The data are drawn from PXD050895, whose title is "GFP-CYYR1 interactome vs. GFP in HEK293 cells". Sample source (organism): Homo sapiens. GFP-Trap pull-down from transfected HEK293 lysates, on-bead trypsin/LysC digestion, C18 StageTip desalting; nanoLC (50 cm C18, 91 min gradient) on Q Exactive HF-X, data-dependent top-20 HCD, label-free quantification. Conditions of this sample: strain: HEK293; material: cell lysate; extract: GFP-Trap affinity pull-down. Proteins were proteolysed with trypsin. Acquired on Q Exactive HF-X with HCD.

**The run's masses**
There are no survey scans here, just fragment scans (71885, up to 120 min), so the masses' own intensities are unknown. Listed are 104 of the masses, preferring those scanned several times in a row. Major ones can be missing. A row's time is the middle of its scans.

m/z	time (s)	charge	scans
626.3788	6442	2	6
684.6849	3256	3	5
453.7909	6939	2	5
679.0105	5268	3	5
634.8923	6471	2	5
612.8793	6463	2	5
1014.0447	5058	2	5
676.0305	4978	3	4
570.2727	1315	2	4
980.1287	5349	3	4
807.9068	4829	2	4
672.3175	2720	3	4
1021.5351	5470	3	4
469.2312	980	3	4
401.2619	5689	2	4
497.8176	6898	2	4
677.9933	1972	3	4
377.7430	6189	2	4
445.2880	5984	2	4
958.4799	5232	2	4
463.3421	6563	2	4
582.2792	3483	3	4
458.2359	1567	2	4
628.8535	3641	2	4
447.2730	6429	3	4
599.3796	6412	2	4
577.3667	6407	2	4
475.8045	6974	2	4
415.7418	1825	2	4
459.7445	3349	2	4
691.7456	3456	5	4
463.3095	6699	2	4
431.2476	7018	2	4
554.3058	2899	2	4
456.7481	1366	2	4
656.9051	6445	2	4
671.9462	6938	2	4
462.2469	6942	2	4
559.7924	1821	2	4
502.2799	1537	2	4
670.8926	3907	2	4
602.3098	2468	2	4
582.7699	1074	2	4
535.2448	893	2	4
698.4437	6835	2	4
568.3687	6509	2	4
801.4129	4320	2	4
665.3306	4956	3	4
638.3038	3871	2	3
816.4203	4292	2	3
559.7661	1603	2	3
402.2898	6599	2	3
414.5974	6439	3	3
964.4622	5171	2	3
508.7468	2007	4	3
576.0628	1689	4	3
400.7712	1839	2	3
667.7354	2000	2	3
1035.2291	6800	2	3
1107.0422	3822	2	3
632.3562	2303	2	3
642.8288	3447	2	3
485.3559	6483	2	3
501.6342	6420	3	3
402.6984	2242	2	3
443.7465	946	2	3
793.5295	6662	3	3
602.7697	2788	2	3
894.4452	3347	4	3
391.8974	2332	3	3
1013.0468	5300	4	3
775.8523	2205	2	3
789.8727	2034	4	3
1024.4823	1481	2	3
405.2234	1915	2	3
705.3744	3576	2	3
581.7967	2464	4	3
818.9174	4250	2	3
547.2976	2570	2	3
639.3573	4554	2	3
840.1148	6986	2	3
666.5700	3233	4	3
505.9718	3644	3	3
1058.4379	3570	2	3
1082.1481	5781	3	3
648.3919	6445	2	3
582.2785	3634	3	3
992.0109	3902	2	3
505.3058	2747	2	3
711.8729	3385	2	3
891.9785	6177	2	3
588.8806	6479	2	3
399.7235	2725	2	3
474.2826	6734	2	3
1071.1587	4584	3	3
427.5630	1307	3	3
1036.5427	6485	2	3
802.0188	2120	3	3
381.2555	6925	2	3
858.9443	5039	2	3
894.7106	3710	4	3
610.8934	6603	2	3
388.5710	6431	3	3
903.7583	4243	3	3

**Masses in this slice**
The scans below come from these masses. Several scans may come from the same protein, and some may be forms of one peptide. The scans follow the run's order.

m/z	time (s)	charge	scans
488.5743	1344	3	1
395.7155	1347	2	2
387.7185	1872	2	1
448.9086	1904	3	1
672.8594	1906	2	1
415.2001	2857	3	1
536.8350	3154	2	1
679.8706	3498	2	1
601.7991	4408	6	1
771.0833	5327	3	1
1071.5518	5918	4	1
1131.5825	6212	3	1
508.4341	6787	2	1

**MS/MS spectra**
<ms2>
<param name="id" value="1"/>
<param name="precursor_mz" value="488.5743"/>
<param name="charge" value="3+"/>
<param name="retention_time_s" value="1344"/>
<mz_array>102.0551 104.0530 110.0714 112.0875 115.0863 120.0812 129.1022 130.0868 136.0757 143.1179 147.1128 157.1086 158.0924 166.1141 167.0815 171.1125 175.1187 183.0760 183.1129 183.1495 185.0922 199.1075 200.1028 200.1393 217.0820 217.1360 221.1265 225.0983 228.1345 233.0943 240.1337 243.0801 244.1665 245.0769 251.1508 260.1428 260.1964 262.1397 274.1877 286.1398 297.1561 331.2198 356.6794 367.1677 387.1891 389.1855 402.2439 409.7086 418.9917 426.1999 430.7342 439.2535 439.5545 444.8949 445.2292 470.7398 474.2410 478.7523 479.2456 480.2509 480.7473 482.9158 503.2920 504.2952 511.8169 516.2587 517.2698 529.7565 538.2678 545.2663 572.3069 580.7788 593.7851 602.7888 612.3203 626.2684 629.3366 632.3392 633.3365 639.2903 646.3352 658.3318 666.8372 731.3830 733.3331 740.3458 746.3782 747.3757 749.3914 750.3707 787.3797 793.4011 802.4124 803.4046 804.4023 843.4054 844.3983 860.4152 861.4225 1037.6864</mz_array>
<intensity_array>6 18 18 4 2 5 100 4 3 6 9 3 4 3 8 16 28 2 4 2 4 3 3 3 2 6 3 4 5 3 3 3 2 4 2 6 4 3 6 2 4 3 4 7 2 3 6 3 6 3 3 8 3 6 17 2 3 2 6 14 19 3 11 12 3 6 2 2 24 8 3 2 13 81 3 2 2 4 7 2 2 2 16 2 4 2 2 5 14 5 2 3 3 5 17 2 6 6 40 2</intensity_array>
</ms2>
Leading candidate: MKETPLSNCERR (good)
Fragment matches:
E immonium 102.06
M immonium 104.05
R-NH3 immonium 112.09
y1-H2O 157.11
y1-NH3 158.09
y2++ 166.11
y1 175.12
b2 260.14
y2 331.22
b3 389.19
y11+++ 444.89
y9-NH3++ 529.76
y9++ 538.27
y4-H2O 545.27
y10-H2O++ 593.79
y10++ 602.79
y11++ 666.84

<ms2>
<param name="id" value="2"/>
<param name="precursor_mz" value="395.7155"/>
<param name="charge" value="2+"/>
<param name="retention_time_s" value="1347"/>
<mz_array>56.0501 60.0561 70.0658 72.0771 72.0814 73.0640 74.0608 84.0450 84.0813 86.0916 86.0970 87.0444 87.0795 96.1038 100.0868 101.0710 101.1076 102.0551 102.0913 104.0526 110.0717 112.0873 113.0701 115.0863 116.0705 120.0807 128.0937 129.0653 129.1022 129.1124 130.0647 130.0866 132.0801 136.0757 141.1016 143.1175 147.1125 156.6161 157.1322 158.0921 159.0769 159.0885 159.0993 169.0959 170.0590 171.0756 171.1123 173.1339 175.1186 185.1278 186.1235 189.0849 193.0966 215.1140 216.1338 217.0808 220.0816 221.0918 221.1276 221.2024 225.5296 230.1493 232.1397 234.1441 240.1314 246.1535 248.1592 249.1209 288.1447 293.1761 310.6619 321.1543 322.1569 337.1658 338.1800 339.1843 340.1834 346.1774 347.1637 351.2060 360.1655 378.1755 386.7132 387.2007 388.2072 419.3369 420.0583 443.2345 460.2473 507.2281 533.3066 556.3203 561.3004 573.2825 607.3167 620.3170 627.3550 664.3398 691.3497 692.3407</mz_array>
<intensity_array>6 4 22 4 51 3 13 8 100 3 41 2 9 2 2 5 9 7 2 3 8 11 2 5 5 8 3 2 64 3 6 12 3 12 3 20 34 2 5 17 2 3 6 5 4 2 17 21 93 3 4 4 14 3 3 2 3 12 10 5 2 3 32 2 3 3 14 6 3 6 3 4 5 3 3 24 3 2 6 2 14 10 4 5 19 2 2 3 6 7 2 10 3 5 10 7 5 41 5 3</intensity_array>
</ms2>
Leading candidate: VALNM(+15.99)AR (firm)
Fragment matches:
V immonium 72.08
L/I immonium 86.10
M immonium 104.05
R-NH3 immonium 112.09
R immonium 129.11
a2 143.12
y1-NH3 158.09
b2 171.11
y1 175.12
y2 246.15
y5++ 310.66
y6++ 346.18
precursor-H2O++ 386.71
precursor-NH3++ 387.20
y4-CH4SO 443.23
y4 507.23
y5-CH4SO 556.32
y5 620.32
y6-CH4SO 627.36
y6 691.35

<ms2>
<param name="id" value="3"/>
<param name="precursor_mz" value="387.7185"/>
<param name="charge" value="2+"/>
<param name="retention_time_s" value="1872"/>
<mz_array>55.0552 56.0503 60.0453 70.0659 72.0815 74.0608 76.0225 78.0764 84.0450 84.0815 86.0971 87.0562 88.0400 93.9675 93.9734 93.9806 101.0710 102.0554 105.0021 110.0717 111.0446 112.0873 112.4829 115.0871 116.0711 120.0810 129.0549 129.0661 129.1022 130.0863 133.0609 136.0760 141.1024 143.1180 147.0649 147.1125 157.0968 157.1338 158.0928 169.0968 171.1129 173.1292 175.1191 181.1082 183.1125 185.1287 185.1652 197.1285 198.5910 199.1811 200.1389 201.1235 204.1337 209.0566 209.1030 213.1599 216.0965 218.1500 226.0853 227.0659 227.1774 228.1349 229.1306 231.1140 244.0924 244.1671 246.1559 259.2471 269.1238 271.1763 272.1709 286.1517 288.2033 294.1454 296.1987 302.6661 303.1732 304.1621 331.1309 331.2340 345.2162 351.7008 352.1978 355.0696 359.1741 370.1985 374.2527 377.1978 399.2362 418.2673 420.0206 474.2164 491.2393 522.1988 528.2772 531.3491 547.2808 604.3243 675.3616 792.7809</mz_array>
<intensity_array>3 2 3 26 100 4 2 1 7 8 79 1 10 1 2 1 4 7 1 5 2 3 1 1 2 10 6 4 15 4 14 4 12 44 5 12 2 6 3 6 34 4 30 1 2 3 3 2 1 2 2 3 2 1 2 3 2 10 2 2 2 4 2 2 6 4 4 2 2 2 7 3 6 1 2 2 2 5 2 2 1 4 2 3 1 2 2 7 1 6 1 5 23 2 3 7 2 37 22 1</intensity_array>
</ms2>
Relative to scan 2, the neutral mass is about 15.99 Da lighter. Shared peaks include that scan's b2, y1 and y2. Shifted by that mass, divided by the ion's charge: that scan's y4 to 491.24, y5 to 604.32, y5++ to 302.67, y6 to 675.36.
Leading candidate: VALNMAR (firm)
Fragment matches:
V immonium 72.08
L/I immonium 86.10
N immonium 87.06
R-NH3 immonium 112.09
a2 143.12
int(AL-CO) 157.13
y1-NH3 158.09
b2 171.11
y1 175.12
int(AL) 185.13
int(LN-CO) 200.14
int(LN) 228.13
y2-NH3 229.13
y2 246.16
y5++ 302.67
int(LNM) 359.17
y3 377.20
y4-NH3 474.22
y4 491.24
y5 604.32
y6 675.36

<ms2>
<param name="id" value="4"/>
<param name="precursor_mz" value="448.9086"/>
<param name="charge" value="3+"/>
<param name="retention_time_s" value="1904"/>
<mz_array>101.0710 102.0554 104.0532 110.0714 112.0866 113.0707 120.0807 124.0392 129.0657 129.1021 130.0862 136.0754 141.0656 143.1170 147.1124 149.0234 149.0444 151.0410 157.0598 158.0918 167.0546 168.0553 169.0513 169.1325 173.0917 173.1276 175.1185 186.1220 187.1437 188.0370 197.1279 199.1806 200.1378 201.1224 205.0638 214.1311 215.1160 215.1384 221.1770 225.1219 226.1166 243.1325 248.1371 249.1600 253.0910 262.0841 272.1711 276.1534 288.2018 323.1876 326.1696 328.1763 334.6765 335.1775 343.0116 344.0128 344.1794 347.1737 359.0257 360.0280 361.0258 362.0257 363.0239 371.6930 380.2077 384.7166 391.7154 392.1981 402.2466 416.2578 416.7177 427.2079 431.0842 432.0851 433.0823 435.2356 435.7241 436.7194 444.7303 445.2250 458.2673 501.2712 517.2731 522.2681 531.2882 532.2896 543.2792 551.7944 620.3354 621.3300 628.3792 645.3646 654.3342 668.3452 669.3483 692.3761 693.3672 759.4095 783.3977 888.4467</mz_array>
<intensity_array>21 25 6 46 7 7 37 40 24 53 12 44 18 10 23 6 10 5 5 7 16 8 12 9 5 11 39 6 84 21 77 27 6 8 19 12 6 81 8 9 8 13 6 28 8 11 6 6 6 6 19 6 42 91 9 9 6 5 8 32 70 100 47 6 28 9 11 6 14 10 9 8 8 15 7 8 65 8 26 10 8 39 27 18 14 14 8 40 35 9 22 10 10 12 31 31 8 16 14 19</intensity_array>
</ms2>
Leading candidate: EITLENKDNIR (firm)
Fragment matches:
a1 102.06
R-NH3 immonium 112.09
y1-NH3 158.09
y1 175.12
a2 215.14
b2-H2O 225.12
b2 243.13
y2 288.20
y5++ 323.19
b3-H2O 326.17
b3 344.18
y6-NH3++ 371.69
y6++ 380.21
y3 402.25
y7-H2O++ 435.72
y7++ 444.73
y8++ 501.27
y4 517.27
y9-NH3++ 543.28
y9++ 551.79
y5 645.36
y6 759.41
y7 888.45
Further peaks fit a co-eluting peptide: GM(+15.99)GLSLM(+15.99)R, 2+, precursor 448.72. Ions: b2 205.06, b3 262.08, y3 435.24, y4 522.27, y6 692.38

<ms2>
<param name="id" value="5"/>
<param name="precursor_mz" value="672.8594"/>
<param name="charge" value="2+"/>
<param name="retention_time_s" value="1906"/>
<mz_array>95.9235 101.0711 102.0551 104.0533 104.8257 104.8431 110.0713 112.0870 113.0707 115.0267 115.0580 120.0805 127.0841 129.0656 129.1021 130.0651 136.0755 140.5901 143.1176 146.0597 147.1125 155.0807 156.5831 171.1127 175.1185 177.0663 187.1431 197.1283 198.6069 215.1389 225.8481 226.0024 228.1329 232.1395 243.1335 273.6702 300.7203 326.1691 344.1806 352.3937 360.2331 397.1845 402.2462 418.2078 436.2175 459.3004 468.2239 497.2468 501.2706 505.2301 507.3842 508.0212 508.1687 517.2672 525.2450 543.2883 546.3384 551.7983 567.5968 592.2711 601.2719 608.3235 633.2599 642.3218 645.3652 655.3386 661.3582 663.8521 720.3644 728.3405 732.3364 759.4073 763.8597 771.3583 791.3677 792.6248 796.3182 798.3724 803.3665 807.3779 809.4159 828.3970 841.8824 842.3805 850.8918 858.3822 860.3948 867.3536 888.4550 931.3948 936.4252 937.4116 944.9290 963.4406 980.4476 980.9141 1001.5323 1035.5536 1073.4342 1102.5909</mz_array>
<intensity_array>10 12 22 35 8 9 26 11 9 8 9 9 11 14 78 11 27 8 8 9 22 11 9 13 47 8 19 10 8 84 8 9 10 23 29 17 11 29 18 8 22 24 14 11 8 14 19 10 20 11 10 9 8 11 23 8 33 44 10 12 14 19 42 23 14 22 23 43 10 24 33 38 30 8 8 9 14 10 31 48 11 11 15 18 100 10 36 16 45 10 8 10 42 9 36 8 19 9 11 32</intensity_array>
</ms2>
The same neutral mass as scan 4, in a different charge state and at about the same time. Shared peaks include that scan's y1, y3, y4, y5, y6, y7, y8++ and y9++.
Leading candidate: EITLENKDNIR (firm)
Fragment matches:
a1 102.06
R-NH3 immonium 112.09
y1 175.12
a2 215.14
b2 243.13
b3-H2O 326.17
b3 344.18
y3 402.25
y7-NH3++ 436.22
y8++ 501.27
y4 517.27
y9-NH3++ 543.29
y9++ 551.80
y5 645.37
precursor-H2O++ 663.85
y6 759.41
y7 888.46
y8 1001.53
y9 1102.59

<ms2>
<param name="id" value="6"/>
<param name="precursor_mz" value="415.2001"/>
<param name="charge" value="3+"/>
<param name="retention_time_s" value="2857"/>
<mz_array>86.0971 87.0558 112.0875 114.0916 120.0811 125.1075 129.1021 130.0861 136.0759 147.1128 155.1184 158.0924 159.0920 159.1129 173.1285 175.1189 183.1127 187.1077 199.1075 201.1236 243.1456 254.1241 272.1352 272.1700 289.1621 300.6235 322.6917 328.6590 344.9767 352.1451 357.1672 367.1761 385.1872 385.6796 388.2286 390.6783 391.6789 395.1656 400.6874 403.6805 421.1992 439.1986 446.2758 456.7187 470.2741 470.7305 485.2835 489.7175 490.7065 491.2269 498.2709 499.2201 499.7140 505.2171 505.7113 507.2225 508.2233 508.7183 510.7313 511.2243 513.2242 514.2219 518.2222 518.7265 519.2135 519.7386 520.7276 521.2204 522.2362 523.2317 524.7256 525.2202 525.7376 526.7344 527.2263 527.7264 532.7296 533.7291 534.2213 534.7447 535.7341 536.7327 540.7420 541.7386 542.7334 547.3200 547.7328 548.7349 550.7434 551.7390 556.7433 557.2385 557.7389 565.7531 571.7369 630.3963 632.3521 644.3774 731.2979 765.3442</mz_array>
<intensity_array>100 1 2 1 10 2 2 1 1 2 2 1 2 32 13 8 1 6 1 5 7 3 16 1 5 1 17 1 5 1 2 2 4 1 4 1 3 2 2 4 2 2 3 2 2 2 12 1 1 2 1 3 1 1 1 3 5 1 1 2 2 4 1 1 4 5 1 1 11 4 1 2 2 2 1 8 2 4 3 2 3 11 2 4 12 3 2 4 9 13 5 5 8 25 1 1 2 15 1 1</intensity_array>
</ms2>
Leading candidate: LSSFESMTDVK (fair)
Fragment matches:
L/I immonium 86.10
F immonium 120.08
y1-H2O 129.10
y1-NH3 130.09
y1 147.11
a2 173.13
b2-H2O 183.11
b2 201.12
y9-H2O++ 513.22
y9++ 522.24
y10-H2O++ 556.74
y10-NH3++ 557.24
y10++ 565.75

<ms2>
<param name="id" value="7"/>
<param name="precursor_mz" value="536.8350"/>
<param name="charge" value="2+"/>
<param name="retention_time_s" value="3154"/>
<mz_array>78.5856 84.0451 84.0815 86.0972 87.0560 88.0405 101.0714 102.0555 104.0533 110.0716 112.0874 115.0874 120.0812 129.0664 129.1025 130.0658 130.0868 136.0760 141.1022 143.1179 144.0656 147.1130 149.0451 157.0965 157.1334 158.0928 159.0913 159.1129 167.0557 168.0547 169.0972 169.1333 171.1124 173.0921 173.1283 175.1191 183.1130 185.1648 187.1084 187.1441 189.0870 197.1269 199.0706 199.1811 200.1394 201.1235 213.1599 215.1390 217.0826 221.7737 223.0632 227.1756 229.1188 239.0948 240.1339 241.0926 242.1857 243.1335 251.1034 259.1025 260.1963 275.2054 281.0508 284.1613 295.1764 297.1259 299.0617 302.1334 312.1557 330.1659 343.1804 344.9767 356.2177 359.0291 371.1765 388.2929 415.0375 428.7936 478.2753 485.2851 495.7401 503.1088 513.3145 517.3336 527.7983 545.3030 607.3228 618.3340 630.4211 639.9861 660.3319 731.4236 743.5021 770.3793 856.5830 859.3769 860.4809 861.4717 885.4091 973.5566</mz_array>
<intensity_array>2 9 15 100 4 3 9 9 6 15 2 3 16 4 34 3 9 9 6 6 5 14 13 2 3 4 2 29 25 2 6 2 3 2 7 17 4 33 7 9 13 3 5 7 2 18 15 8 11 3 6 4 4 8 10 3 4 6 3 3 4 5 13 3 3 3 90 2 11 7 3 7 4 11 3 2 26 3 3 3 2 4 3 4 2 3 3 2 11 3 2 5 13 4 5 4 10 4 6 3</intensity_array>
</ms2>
Leading candidate: EISLLKELK (firm)
Fragment matches:
E-H2O immonium 84.05
K-NH3 immonium 84.08
L/I immonium 86.10
a1 102.06
y1-H2O 129.10
y1-NH3 130.09
y1 147.11
a2 215.14
y2-H2O 242.19
b2 243.13
y2 260.20
b3-H2O 312.16
b3 330.17
y4 517.33
y5 630.42
y6 743.50
Further peaks fit a co-eluting peptide: SVDYEVFGR, 2+, precursor 536.26. Ions: y1 175.12, b2 187.11, b3 302.13, y4 478.28, y5 607.32, y6 770.38, y7 885.41

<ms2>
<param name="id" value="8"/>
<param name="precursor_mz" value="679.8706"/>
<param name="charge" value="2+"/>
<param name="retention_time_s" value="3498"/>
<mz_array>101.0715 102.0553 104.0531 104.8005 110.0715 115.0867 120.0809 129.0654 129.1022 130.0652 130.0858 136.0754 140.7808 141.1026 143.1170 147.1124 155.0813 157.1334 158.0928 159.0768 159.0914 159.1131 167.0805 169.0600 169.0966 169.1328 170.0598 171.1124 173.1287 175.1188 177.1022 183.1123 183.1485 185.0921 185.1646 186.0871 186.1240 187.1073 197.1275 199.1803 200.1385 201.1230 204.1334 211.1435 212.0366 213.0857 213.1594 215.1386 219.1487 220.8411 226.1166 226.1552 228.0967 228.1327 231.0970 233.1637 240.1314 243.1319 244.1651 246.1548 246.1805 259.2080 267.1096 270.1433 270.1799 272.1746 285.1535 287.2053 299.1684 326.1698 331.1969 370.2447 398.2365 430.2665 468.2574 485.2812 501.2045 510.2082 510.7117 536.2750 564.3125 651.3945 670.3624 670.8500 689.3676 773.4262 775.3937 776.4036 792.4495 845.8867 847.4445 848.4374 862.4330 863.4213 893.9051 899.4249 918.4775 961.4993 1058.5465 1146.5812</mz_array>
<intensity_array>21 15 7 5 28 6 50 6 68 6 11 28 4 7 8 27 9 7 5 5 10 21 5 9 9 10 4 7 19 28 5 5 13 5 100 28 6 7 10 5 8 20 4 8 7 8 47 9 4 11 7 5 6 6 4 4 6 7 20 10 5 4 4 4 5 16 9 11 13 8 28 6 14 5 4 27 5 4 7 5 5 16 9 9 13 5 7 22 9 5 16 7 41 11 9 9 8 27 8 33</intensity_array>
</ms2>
Leading candidate: VLGQVSCELVSPK (firm)
Fragment matches:
Q immonium 101.07
E immonium 102.06
y1-H2O 129.10
y1-NH3 130.09
y1 147.11
a2 185.16
b2 213.16
y2-H2O 226.16
y2 244.17
b3 270.18
int(GQV) 285.15
int(LGQ) 299.17
y3 331.20
a4 370.24
b4 398.24
y4 430.27
y10-H2O++ 536.28
y7 775.39
y8 862.43
y9 961.50
y11 1146.58

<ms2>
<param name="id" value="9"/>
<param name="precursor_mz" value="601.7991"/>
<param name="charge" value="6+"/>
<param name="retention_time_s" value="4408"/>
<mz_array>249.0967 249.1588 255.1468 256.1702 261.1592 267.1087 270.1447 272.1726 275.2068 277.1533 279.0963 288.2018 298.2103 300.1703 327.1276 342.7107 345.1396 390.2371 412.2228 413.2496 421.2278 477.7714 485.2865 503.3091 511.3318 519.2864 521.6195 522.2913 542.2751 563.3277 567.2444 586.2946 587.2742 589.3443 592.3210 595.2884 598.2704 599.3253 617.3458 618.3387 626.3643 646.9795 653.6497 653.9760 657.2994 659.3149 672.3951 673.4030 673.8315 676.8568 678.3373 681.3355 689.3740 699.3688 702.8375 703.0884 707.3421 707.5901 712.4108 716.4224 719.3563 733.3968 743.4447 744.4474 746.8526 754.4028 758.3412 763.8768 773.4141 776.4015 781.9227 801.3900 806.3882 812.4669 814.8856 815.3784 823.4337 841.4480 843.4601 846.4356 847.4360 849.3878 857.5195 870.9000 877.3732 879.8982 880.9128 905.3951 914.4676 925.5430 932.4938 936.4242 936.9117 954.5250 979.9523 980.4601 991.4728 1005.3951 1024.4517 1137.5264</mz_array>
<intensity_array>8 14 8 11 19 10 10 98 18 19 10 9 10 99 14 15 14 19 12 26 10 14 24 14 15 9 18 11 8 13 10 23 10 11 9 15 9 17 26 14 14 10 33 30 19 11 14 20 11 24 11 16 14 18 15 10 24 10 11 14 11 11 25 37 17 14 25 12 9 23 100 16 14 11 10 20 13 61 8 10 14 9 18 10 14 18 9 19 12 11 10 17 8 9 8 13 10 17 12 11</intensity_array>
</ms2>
Leading candidate: LWLFGYDEQRQPLTVEHMYEDISQDHVKK selected as M+1 (good)
Fragment matches:
y4++ 256.17
a2 272.17
y2 275.21
b2 300.17
y7-H2O++ 412.22
b3 413.25
y7++ 421.23
y8++ 477.77
y4 511.33
a5 589.34
b5-H2O 599.33
b5 617.35
y5 626.36
y16+++ 653.65
y11++ 681.34
y12++ 746.85
y6 754.40
y13-H2O++ 806.39
y13++ 815.38
y7-H2O 823.43
y7 841.45
y14-H2O++ 870.90
y14++ 879.90
y8 954.53
y16++ 979.95
y16++ isotope 980.46

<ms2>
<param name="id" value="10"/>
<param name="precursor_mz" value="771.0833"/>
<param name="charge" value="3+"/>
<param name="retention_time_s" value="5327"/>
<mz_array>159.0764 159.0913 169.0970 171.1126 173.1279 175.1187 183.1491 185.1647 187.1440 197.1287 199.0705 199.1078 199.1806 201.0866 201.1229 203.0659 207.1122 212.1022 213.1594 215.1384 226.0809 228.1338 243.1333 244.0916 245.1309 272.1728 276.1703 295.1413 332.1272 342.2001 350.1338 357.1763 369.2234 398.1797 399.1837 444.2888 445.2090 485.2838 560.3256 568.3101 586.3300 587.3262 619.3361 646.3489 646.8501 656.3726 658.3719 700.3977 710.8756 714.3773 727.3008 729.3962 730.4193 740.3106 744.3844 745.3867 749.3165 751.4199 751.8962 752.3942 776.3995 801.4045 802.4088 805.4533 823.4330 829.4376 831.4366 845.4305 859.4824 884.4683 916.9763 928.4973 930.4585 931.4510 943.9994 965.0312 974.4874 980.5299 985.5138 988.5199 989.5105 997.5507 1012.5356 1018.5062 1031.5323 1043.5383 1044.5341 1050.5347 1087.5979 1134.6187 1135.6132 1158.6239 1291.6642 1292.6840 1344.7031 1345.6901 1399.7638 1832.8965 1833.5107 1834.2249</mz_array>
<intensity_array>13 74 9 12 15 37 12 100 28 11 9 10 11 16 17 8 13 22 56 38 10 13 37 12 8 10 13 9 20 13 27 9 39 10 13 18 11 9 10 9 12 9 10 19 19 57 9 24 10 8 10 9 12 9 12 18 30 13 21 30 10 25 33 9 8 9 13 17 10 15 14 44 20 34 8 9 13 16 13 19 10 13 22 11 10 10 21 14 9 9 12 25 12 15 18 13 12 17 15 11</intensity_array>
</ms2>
Leading candidate: VIENPTEALSVAVEEGLAWRK (firm)
Fragment matches:
W immonium 159.09
a2 185.16
b2 213.16
b3 342.20
int(IEN) 357.18
int(PTEA) 399.18
y4 560.33
y13++ 729.40
y15++ 829.44
y7 859.48
y17++ 928.50
y18++ 985.51
y8 988.52
y9 1087.60
b11-H2O 1135.61
y10 1158.62
y12 1344.70
Further peaks fit a co-eluting peptide: SDFFLEGPFMPPR, 2+, precursor 770.37. Ions: y1 175.12, b2 203.07, y2 272.17, b3 350.13, y3 369.22, y6 744.38, y7 801.40

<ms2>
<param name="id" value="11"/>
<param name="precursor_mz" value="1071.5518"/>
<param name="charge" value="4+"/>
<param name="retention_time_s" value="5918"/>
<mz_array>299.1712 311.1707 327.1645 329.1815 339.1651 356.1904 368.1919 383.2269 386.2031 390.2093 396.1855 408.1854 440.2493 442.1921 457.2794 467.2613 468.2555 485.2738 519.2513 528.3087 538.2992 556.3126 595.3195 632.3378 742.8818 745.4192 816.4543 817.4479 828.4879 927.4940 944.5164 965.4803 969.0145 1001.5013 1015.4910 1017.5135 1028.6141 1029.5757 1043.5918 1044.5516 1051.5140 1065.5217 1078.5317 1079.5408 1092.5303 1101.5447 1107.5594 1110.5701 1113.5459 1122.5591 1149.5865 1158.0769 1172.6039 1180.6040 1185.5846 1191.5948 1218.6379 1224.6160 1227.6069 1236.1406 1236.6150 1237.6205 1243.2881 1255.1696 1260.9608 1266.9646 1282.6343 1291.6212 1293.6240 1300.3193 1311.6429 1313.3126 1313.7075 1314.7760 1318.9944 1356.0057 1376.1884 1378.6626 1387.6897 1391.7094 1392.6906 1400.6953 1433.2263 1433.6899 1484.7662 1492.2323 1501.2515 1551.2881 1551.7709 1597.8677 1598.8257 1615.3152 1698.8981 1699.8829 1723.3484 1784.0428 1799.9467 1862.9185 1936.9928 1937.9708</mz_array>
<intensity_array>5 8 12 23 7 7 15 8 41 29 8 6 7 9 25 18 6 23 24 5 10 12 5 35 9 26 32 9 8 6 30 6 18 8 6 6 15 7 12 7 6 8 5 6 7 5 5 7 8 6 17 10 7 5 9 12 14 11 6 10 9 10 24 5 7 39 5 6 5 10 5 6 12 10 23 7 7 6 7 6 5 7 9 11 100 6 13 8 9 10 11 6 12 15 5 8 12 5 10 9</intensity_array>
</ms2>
Leading candidate: SLQGVAGVQDVEVHLEDQMVLVHTTLPSQEVQALLEGTGR (firm)
Fragment matches:
int(LQG) 299.17
b3-H2O 311.17
b3 329.18
int(QGVA) 356.19
b4-H2O 368.19
b4 386.20
y4 390.21
int(PSQE) 442.19
a5 457.28
b5-H2O 467.26
b5 485.27
y5 519.25
b6-H2O 538.30
b6 556.31
b7-H2O 595.32
y6 632.34
y14++ 742.88
y7 745.42
y8 816.45
y9-NH3 927.49
y9 944.52
y18++ 969.01
y10 1043.59
y11 1172.60
y34+++ 1243.29
y35+++ 1266.96
y37+++ 1318.99
y25++ 1376.19
b26-NH3++ 1391.71
y14 1484.77
y27++ 1501.25
y15 1597.87
y29++ 1615.32
y16 1698.90
y17 1799.95
y18 1936.99

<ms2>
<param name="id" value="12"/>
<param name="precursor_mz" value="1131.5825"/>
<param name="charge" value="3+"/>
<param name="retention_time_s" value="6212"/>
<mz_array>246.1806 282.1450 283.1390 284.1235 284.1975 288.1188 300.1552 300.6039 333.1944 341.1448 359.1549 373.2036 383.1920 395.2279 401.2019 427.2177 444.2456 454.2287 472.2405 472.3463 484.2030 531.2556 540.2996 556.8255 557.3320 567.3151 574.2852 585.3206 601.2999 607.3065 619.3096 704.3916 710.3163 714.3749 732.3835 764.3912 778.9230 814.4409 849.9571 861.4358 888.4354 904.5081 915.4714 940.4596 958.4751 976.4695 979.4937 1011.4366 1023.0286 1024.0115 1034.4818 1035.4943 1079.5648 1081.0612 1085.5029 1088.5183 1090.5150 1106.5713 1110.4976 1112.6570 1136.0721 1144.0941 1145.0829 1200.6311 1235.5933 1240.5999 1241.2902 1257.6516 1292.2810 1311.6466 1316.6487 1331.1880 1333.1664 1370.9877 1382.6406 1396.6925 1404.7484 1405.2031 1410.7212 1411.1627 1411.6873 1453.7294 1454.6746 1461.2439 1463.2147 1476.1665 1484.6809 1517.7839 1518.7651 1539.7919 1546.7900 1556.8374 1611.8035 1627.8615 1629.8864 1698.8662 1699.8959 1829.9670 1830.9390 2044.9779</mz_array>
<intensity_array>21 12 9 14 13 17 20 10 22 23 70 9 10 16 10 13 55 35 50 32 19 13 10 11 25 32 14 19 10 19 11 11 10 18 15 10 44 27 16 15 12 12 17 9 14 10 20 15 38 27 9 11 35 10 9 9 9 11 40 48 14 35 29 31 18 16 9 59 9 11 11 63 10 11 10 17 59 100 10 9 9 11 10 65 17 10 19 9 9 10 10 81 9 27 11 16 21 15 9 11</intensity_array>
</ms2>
Leading candidate: ATEGILFFNLELSQMAAPAFEPGRQSDLLVK (good)
Fragment matches:
y2 246.18
int(EGI-H2O) 282.15
b3-H2O 284.12
int(GIL) 284.20
int(TEG) 288.12
int(EGI) 300.16
b4-H2O 341.14
b4 359.15
int(TEGI) 401.20
a5 444.25
b5-H2O 454.23
b5 472.24
y4 472.35
y10++ 556.83
b6-H2O 567.32
b6 585.32
a7 704.39
b7-H2O 714.37
b7 732.38
y14++ 778.92
y15++ 814.44
y16++ 849.96
b8-H2O 861.44
y17++ 915.47
b9-NH3 976.47
y18++ 979.49
y19++ 1023.03
y20++ 1079.56
b10 1106.57
y10 1112.66
y21++ 1144.09
y22++ 1200.63
y23++ 1257.65
y24++ 1331.19
y25++ 1404.75
y26++ 1461.24
y27++ 1517.78
y14-NH3 1539.79
b14-NH3 1546.79
y14 1556.84
y15 1627.86
y17 1829.97

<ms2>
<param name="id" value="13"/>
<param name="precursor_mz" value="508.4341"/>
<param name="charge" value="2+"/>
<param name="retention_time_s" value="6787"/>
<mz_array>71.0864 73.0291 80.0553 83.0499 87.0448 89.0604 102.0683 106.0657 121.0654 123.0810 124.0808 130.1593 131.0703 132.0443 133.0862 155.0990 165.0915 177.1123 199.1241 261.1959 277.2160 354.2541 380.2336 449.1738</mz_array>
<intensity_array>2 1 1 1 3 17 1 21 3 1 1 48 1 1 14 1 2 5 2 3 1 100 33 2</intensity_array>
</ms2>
Leading candidate: unassigned

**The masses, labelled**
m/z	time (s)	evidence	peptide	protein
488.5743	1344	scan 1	MKETPLSNCERR	EXOSC9
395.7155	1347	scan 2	VALNM(+15.99)AR	PBK
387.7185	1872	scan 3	VALNMAR	PBK
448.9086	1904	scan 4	EITLENKDNIR	ATG3
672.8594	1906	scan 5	EITLENKDNIR	ATG3
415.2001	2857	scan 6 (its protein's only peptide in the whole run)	LSSFESMTDVK (uncertain)	LYST, if the peptide is right (rests on one peptide)
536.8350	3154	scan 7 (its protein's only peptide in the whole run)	EISLLKELK	CDK3 (rests on one peptide)
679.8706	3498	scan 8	VLGQVSCELVSPK	EXOSC9
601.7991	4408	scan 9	LWLFGYDEQRQPLTVEHMYEDISQDHVKK selected as M+1	ATG3
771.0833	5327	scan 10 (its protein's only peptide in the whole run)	VIENPTEALSVAVEEGLAWRK	GRB14 (rests on one peptide)
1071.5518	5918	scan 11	SLQGVAGVQDVEVHLEDQMVLVHTTLPSQEVQALLEGTGR	CCS
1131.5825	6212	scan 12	ATEGILFFNLELSQMAAPAFEPGRQSDLLVK	EXOSC9
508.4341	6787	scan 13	unknown	-

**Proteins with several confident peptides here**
- Scans 1, 8 and 12: 3 peptides of Exosome complex component RRP45 (EXOSC9, Q06265). These scans cover residues 1-12, 55-67 and 71-101 of its 439 residues.
- Scans 4, 5 and 9: 2 peptides of Ubiquitin-like-conjugating enzyme ATG3 (ATG3, Q9NT62). These scans cover residues 125-135 and 215-243 of its 314 residues.